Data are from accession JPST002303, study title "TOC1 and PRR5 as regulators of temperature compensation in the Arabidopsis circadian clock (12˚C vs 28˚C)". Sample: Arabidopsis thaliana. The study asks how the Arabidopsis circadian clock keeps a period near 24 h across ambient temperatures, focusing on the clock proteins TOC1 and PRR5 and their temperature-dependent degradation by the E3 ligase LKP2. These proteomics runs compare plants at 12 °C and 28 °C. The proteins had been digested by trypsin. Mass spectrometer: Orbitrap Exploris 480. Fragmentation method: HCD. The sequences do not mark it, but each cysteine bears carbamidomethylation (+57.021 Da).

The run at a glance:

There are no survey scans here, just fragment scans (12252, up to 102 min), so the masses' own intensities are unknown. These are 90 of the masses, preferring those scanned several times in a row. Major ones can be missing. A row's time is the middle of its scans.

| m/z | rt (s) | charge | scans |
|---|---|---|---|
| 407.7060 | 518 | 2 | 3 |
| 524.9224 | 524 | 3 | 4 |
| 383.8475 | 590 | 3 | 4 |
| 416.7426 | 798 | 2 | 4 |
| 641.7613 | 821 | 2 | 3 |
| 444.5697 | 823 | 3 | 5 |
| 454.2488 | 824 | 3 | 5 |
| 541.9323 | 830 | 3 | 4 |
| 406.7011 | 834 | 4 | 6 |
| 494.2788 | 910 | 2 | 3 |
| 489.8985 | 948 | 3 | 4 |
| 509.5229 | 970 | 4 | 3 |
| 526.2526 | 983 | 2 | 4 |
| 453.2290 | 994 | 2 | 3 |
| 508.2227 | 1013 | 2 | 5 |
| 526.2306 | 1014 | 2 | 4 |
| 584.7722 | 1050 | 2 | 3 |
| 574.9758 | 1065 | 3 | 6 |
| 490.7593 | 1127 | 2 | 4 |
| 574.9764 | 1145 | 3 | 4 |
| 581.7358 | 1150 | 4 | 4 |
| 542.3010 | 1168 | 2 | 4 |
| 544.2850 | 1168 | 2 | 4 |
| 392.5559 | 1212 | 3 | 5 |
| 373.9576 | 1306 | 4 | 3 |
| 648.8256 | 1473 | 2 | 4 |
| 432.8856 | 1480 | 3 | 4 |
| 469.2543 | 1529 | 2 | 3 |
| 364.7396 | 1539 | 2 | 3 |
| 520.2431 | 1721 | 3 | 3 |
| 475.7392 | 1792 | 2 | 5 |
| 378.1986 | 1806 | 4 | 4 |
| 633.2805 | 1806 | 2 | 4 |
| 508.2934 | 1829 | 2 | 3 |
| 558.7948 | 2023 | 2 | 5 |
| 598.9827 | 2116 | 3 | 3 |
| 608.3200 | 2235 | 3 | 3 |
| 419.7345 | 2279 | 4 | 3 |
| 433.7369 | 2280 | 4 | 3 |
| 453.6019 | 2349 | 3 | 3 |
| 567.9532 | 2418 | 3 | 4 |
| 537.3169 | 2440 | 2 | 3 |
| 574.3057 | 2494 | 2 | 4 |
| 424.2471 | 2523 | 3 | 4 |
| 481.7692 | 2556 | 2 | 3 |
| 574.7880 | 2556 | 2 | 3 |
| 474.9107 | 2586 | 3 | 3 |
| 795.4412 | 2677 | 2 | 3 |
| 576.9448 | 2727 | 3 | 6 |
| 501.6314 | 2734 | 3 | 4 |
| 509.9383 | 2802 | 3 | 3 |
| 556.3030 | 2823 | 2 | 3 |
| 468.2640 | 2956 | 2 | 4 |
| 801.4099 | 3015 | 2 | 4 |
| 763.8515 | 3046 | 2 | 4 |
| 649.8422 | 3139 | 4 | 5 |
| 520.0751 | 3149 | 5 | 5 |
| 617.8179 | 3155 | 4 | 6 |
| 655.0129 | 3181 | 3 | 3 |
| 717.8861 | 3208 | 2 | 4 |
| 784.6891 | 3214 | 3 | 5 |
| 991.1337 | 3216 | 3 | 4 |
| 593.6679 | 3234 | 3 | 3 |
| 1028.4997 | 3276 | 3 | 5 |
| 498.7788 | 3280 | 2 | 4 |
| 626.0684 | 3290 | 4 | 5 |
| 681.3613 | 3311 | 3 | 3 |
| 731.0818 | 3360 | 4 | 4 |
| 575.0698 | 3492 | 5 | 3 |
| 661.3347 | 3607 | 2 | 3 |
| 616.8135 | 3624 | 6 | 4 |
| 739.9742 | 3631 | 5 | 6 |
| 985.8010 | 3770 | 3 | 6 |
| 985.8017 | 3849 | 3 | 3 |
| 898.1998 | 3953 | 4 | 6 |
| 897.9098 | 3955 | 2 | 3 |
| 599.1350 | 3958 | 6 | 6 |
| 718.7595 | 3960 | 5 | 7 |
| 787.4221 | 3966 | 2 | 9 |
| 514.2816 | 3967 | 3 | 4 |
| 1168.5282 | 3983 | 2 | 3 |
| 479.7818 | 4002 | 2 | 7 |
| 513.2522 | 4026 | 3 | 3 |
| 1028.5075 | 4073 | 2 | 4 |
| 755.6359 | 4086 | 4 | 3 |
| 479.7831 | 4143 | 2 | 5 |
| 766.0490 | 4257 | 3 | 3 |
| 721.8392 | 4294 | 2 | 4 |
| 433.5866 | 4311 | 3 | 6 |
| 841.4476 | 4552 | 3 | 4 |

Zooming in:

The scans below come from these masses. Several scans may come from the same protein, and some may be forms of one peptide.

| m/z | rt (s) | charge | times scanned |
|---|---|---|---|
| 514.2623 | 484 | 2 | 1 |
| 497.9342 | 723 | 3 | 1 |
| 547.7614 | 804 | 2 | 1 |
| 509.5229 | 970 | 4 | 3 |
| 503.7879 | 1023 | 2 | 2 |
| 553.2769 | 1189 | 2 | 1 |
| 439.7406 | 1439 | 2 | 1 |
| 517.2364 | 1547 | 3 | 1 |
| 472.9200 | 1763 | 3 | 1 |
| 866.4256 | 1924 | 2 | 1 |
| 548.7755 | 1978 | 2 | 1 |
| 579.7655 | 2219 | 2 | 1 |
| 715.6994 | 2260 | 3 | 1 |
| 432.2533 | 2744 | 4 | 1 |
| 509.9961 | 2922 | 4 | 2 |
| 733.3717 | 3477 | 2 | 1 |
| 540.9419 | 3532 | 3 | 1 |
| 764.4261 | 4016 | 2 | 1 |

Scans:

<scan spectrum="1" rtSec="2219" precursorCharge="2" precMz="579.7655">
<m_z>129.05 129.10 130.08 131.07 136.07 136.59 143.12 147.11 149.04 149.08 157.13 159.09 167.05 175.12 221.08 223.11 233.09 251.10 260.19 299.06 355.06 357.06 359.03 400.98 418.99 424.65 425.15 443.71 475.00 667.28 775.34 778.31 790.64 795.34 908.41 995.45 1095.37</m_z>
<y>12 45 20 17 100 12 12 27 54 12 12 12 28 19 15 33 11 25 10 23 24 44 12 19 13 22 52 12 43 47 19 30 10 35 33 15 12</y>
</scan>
Top candidate: YSLQSSCWK (0.99)
Source protein: E3 ubiquitin-protein ligase PRT6 (PRT6, F4KCC2)
Interpreted peaks: y1-H2O at 129.10, y1-NH3 at 130.08, imm Y at 136.07, y1 at 147.11, imm W at 159.09, a2 at 223.11, b2-H2O at 233.09, b2 at 251.10, y5 at 667.28, y6-NH3 at 778.31, y6 at 795.34, y7 at 908.41, y8 at 995.45

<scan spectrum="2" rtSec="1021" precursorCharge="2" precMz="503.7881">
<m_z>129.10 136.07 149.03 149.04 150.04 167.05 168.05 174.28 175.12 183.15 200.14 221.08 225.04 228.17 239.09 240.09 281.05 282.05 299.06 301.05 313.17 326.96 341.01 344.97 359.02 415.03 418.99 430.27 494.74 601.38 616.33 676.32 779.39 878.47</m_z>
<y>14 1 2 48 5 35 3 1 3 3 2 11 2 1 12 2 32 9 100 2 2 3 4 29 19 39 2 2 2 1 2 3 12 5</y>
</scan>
Top candidate: KVYADAIAR (0.90)
Source protein: Protein PLASTID TRANSCRIPTIONALLY ACTIVE 16, chloroplastic (PTAC16, Q9STF2)
Interpreted peaks: imm Y at 136.07, y1 at 175.12, b2 at 228.17, y4 at 430.27, y6 at 616.33, y7 at 779.39

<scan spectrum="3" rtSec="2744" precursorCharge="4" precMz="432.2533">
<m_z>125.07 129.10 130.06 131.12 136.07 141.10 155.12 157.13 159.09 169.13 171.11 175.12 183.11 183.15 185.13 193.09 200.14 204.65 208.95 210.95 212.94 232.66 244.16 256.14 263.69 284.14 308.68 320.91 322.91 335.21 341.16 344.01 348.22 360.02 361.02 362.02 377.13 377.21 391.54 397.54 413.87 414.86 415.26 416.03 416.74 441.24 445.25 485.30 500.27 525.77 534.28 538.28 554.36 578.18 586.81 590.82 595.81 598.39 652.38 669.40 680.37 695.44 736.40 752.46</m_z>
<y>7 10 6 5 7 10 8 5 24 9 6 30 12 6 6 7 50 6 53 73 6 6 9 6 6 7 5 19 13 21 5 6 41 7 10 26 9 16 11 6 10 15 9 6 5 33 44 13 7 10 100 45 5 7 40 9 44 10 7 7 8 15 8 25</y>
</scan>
Top candidate: KKPVTPWGYPALGRR (0.99)
Source protein: Large ribosomal subunit protein uL2cz/uL2cy (rpl2-A, P56791)
Interpreted peaks: b2 2+ at 129.10, imm Y at 136.07, imm W at 159.09, y1 at 175.12, y6 2+ at 335.21, internal-PWG at 341.16, y10 3+ at 391.54, y7 2+ at 416.74, y8 2+ at 445.25, y9 2+ at 538.28, b5 at 554.36, y10 2+ at 586.81, y6-NH3 at 652.38, y6 at 669.40

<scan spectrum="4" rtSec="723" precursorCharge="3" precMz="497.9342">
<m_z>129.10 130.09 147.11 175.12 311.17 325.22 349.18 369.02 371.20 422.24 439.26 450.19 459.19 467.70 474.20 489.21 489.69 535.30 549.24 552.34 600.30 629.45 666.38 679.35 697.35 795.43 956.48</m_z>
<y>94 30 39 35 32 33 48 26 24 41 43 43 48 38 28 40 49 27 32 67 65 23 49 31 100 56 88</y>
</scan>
Top candidate: KPVNLNEPTGAHSK (0.99)
Source protein: Protein NBR1 homolog (NBR1, Q9SB64)
Interpreted peaks: y1-H2O at 129.10, y1-NH3 at 130.09, y1 at 147.11, internal-PVN at 311.17, b3 at 325.22, y7 2+ at 349.18, y3 at 371.20, b4-NH3 at 422.24, b4 at 439.26, b5 at 552.34, y6 at 600.30, b6 at 666.38, y7-H2O at 679.35, y7 at 697.35, b7 at 795.43

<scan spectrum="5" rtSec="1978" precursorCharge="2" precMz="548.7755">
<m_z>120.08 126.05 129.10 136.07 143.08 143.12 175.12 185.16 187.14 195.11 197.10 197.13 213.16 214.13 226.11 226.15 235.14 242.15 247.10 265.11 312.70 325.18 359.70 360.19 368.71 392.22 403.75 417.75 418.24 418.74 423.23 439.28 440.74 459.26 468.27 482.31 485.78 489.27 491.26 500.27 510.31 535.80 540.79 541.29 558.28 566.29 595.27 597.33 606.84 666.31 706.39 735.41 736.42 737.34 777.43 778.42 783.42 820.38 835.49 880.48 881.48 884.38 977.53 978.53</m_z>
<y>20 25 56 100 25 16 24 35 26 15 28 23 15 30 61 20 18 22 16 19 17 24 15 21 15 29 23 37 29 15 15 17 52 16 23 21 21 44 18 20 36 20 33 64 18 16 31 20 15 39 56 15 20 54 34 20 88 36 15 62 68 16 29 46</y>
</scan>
Top candidate: VLM[+15.9949]AAGDTFR (0.90)
Source protein: Cell division protein FtsY homolog, chloroplastic (CPFTSY, O80842)
Interpreted peaks: imm F at 120.08, y1 at 175.12, a2 at 185.16, b2 at 213.16, b3 at 360.19, y3 at 423.23, y5 at 595.27, y6 at 666.31, y7 at 737.34, y8-CH4SO at 820.38, y8 at 884.38

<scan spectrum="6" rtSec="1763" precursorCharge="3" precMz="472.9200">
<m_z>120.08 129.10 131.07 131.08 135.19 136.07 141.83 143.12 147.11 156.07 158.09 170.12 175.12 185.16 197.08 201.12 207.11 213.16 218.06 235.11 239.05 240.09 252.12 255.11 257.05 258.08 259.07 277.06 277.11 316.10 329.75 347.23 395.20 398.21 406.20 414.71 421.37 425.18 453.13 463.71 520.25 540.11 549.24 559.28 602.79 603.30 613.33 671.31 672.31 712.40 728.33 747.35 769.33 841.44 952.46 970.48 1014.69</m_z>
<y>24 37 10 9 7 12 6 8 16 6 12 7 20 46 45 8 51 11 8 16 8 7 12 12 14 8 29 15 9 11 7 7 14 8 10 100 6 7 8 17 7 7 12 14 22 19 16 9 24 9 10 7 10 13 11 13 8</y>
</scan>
Top candidate: VLSFEEVSKHNK (0.99)
Source protein: Cytochrome b5 isoform E (CYTB5-E, Q42342)
Interpreted peaks: imm F at 120.08, y1-H2O at 129.10, y2 2+ at 131.08, y1 at 147.11, a2 at 185.16, b2 at 213.16, y3 at 398.21, y9 2+ at 559.28, y10 2+ at 602.79, y5 at 613.33, y6 at 712.40, y7 at 841.44, y8-H2O at 952.46, y8 at 970.48

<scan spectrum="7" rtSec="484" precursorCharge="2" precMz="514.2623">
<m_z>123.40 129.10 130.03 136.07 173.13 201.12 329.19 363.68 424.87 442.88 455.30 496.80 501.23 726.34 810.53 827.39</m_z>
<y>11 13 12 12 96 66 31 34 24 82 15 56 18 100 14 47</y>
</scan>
Top candidate: TVTPQGDGPR (0.90)
Source protein: E3 ubiquitin-protein ligase PRT6 (PRT6, F4KCC2)
Interpreted peaks: a2 at 173.13, b2 at 201.12, y3 at 329.19, y7 2+ at 363.68, y5 at 501.23, y7 at 726.34, y8 at 827.39

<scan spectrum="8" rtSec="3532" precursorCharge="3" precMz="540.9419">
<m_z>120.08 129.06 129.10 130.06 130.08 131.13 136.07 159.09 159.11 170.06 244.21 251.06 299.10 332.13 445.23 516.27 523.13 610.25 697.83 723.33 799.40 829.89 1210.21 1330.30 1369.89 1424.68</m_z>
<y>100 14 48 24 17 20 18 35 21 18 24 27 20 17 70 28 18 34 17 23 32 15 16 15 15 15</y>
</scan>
Top candidate: HPDPYIVPWAPGGSK (0.90)
Source protein: NADH dehydrogenase [ubiquinone] 1 beta subcomplex subunit 9 (CIB22, Q945M1)
Interpreted peaks: y1-H2O at 129.10, y1-NH3 at 130.08, imm Y at 136.07, imm W at 159.09, b3-H2O at 332.13, y5 at 445.23, y6 at 516.27, b5 at 610.25, b6 at 723.33, y8 at 799.40

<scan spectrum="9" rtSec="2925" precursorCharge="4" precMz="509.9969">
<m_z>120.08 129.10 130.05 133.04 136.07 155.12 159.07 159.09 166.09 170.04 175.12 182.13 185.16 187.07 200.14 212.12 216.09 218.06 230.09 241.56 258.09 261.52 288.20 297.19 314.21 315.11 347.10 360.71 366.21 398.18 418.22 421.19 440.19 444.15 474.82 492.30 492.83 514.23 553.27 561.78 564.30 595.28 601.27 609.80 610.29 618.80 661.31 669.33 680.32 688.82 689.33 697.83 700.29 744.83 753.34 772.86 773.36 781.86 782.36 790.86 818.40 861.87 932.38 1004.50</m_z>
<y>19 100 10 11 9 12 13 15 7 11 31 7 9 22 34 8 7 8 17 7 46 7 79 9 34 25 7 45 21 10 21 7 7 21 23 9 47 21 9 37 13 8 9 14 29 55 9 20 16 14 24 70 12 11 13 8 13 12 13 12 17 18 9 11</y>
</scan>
Top candidate: KAPCGEGTNTWDRFELR (0.99)
Source protein: Small ribosomal subunit protein uS10z/uS10x (RPS20A, P49200) (or a close relative)
Interpreted peaks: imm F at 120.08, imm C(cam) at 133.04, internal-GT at 159.07, imm W at 159.09, y1 at 175.12, b2-H2O at 182.13, internal-GE at 187.07, b2 at 200.14, internal-TN at 216.09, internal-PC-CO at 230.09, internal-PC at 258.09, y2 at 288.20, b3 at 297.19, internal-PCG at 315.11, internal-CGE at 347.10, y5 2+ at 360.71, y6 2+ at 418.22, b4-NH3 at 440.19, internal-PCGE at 444.15, b5 at 514.23, y8 2+ at 561.78, y4 at 564.30, y9-H2O 2+ at 609.80, y9-NH3 2+ at 610.29, y9 2+ at 618.80, y10 2+ at 669.33, y11-H2O 2+ at 688.82, y11-NH3 2+ at 689.33, y11 2+ at 697.83, b7 at 700.29, y12-H2O 2+ at 753.34, y13-H2O 2+ at 781.86, y13-H2O 2+ M+1 at 782.36, y13 2+ at 790.86, y6-NH3 at 818.40, y14-H2O 2+ at 861.87

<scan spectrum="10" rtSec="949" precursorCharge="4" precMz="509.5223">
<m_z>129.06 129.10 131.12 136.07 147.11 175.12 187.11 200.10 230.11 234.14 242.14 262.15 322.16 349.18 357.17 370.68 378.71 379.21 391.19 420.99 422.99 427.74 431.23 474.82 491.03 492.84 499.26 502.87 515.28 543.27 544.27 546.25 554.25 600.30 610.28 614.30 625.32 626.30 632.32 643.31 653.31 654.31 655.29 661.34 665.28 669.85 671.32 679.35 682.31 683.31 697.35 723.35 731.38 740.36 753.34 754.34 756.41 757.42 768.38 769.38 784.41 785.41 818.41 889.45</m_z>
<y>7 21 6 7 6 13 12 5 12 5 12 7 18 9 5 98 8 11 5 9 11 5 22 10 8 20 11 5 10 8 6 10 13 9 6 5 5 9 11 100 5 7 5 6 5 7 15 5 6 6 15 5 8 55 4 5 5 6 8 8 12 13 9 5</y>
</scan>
Compared with scan 4, this peptide measures about 543.28 Da heavier. Shared peaks include scan 4's y1, y6, y7 and y7 2+.
Top candidate: TQTGRKPVNLNEPTGAHSK (0.90)
Source protein: Protein NBR1 homolog (NBR1, Q9SB64)
Interpreted peaks: y1-H2O at 129.10, y1 at 147.11, b2 at 230.11, y2 at 234.14, y7 2+ at 349.18, y5 at 499.26, y6 at 600.30, b12-NH3 2+ at 661.34, b12 2+ at 669.85, y7-H2O at 679.35, y7 at 697.35

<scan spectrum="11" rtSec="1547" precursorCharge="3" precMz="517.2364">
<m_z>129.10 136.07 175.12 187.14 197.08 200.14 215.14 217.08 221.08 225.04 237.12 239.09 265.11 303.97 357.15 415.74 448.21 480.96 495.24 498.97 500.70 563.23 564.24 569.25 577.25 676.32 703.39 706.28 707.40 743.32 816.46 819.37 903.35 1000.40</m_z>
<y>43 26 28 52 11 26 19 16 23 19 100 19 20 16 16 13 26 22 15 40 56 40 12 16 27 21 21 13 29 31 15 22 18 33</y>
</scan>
Top candidate: TYATIPCSSPHCR (0.99)
Source protein: Aspartyl protease family protein 2 (APF2, Q9LNJ3)
Interpreted peaks: imm Y at 136.07, y1 at 175.12, a2 at 237.12, b2 at 265.11, y8 2+ at 500.70, y4 at 569.25, y6 at 743.32, y7 at 903.35, y8 at 1000.40

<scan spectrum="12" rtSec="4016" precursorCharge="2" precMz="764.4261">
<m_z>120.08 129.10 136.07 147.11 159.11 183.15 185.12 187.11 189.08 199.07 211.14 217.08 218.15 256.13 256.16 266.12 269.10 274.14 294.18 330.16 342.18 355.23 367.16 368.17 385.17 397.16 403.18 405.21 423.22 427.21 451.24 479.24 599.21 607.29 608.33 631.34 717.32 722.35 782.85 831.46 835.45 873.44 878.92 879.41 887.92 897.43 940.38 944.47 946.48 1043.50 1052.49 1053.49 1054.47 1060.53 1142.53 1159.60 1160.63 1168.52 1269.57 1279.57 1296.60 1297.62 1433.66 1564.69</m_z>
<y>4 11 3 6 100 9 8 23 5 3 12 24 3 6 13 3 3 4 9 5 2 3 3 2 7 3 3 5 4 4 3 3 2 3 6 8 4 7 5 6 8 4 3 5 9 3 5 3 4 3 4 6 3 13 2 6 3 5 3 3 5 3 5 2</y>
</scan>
Top candidate: IAALVNDTVGTLAGGR (0.90)
Source protein: Hexokinase-1 (HXK1, Q42525)
Interpreted peaks: b2 at 185.12, b3 at 256.16, y4-H2O at 342.18, y7 at 631.34, y9 at 831.46, y10 at 946.48, y11-NH3 at 1043.50, y11 at 1060.53, y12 at 1159.60

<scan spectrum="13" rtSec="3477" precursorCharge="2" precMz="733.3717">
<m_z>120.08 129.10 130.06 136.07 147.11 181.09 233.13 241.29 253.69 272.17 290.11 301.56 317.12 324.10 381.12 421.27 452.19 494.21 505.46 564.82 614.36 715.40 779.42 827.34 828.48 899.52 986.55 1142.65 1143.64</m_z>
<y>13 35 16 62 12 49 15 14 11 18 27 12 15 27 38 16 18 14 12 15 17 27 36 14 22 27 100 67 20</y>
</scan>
Top candidate: YCGVSALTTQLPR (0.90)
Source protein: E3 ubiquitin-protein ligase PRT6 (PRT6, F4KCC2)
Interpreted peaks: imm Y at 136.07, y2 at 272.17, internal-CGV at 317.12, b2 at 324.10, b3 at 381.12, y5 at 614.36, y6 at 715.40, y7 at 828.48, y8 at 899.52, y9 at 986.55, y11 at 1142.65

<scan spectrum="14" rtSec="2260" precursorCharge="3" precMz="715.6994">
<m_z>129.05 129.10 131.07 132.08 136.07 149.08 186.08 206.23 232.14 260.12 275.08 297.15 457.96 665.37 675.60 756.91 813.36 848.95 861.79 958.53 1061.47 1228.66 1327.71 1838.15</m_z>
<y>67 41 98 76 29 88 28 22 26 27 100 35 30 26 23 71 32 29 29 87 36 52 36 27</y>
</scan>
Top candidate: NCSATVGQVGNVGVNQKSLGR (0.90)
Source protein: Large ribosomal subunit protein uL2cz/uL2cy (rpl2-A, P56791)
Interpreted peaks: y2 at 232.14, internal-SAT at 260.12, b2 at 275.08, y15 2+ at 756.91, y9 at 958.53, y12 at 1228.66

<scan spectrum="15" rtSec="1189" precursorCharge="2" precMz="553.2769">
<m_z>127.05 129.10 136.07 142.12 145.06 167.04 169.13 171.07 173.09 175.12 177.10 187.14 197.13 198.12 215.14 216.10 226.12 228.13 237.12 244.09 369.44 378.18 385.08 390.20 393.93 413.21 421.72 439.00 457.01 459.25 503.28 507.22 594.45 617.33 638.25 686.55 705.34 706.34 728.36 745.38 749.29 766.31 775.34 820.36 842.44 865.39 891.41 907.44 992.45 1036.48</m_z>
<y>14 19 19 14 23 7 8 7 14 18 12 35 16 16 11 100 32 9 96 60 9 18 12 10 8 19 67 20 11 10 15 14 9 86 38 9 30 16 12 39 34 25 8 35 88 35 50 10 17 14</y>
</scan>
Top candidate: LTADSDISQR (0.99)
Source protein: UBP1-associated protein 2C (UBA2C, Q9LKA4)
Interpreted peaks: y1 at 175.12, a2 at 187.14, b2-H2O at 197.13, b2 at 215.14, y3 at 390.20, y4 at 503.28, y6 at 705.34, y7 at 820.36, y8 at 891.41, y9 at 992.45

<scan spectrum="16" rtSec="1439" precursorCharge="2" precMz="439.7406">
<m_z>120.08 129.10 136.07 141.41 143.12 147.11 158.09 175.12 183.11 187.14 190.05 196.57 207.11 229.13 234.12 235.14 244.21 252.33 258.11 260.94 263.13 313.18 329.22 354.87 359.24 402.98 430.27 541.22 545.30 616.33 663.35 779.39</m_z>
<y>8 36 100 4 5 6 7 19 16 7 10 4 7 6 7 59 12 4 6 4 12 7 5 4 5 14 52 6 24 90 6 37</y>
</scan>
Against scan 2, this peptide measures about 128.10 Da lighter. The peaks in common include that scan's y1, y4, y6 and y7.
Top candidate: VYADAIAR (0.99)
Source protein: Protein PLASTID TRANSCRIPTIONALLY ACTIVE 16, chloroplastic (PTAC16, Q9STF2)
Interpreted peaks: imm Y at 136.07, y1-NH3 at 158.09, y1 at 175.12, y2-NH3 at 229.13, a2 at 235.14, internal-ADA at 258.11, b2 at 263.13, y3 at 359.24, y4 at 430.27, y5 at 545.30, y6 at 616.33, y7 at 779.39

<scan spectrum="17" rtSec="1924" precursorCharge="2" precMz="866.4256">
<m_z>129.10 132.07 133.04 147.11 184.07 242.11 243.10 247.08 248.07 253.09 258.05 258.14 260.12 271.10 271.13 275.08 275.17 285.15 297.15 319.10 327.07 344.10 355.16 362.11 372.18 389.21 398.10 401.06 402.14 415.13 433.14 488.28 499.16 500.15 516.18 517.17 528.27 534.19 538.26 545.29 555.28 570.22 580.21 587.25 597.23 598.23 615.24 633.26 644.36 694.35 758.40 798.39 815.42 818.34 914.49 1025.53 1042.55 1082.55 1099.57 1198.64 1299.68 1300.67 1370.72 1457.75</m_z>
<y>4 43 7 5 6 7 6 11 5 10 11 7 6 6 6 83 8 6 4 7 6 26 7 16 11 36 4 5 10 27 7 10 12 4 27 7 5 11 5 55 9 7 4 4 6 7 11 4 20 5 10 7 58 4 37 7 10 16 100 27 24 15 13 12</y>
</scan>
Relative to scan 14, this peptide measures about 413.24 Da lighter. Shared peaks include that scan's b2. Moved by the same mass: that scan's y9 to 545.29 (y5 here), y12 to 815.42 (y8 here).
Top candidate: NCSATVGQVGNVGVNQK (0.99)
Source protein: Large ribosomal subunit protein uL2cz/uL2cy (rpl2-A, P56791)
Interpreted peaks: y1-H2O at 129.10, imm C(cam) at 133.04, y1 at 147.11, internal-SAT-H2O at 242.11, internal-NQ at 243.10, a2 at 247.08, internal-CS at 248.07, b2-NH3 at 258.05, y2-NH3 at 258.14, internal-SAT at 260.12, internal-VGN at 271.13, b2 at 275.08, y2 at 275.17, internal-VGQ at 285.15, internal-CSA at 319.10, b3-H2O at 344.10, b3 at 362.11, y3-NH3 at 372.18, y3 at 389.21, b4-H2O at 415.13, b4 at 433.14, y4 at 488.28, b5-H2O at 516.18, b5-NH3 at 517.17, y5-NH3 at 528.27, b5 at 534.19, y5 at 545.29, b6-H2O at 615.24, b6 at 633.26, y6 at 644.36, y7 at 758.40, y8-NH3 at 798.39, y8 at 815.42, b8 at 818.34, y9 at 914.49, y10-NH3 at 1025.53, y10 at 1042.55, y11-NH3 at 1082.55, y11 at 1099.57, y12 at 1198.64, y13 at 1299.68, y14 at 1370.72, y15 at 1457.75

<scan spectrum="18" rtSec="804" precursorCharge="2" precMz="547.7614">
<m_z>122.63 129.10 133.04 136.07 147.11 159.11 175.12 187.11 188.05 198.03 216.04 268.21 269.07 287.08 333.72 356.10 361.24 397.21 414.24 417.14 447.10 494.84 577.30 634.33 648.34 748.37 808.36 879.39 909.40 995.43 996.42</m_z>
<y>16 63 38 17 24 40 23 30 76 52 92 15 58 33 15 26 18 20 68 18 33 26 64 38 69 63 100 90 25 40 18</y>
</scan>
Top candidate: VSCNSADLTK (0.99)
Source protein: E3 ubiquitin-protein ligase PRT6 (PRT6, F4KCC2)
Interpreted peaks: y1-H2O at 129.10, imm C(cam) at 133.04, y1 at 147.11, a2 at 159.11, b2 at 187.11, y3 at 361.24, y6 at 634.33, y7 at 748.37, y9 at 995.43

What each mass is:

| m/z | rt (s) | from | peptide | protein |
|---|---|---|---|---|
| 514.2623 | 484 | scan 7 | TVTPQGDGPR | PRT6 |
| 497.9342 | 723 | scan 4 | KPVNLNEPTGAHSK | NBR1 |
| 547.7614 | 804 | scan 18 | VSCNSADLTK | PRT6 |
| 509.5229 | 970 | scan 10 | TQTGRKPVNLNEPTGAHSK | NBR1 |
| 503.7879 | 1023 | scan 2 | KVYADAIAR | PTAC16 |
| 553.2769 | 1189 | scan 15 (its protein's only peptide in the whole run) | LTADSDISQR | UBA2C (rests on one peptide) |
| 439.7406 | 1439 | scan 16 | VYADAIAR | PTAC16 |
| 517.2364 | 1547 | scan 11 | TYATIPCSSPHCR | APF2 |
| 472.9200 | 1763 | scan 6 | VLSFEEVSKHNK | CYTB5-E |
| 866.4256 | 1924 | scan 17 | NCSATVGQVGNVGVNQK | rpl2-A |
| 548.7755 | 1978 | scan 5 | VLM[+15.9949]AAGDTFR | CPFTSY |
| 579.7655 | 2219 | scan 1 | YSLQSSCWK | PRT6 |
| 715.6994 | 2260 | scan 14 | NCSATVGQVGNVGVNQKSLGR | rpl2-A |
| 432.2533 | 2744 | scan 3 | KKPVTPWGYPALGRR | rpl2-A |
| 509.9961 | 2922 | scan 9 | KAPCGEGTNTWDRFELR | RPS20A (or a close relative) |
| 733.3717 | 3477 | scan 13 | YCGVSALTTQLPR | PRT6 |
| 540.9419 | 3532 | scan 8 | HPDPYIVPWAPGGSK | CIB22 |
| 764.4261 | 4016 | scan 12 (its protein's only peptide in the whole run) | IAALVNDTVGTLAGGR | HXK1 (rests on one peptide) |

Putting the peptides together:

- Scans 1, 7, 13 and 18: 4 peptides of E3 ubiquitin-protein ligase PRT6 (PRT6, F4KCC2). These scans cover residues 660-669, 922-930, 954-966 and 1502-1511 of its 2006 residues.
- Scans 2 and 16: 2 peptides of Protein PLASTID TRANSCRIPTIONALLY ACTIVE 16, chloroplastic (PTAC16, Q9STF2). These scans cover residues 347-355 of its 510 residues.
- Scans 3, 14 and 17: 3 peptides of Large ribosomal subunit protein uL2cz/uL2cy (rpl2-A, P56791). These scans cover residues 185-205 and 242-256 of its 274 residues.
- Scans 4 and 10: 2 peptides of Protein NBR1 homolog (NBR1, Q9SB64). These scans cover residues 207-225 of its 704 residues.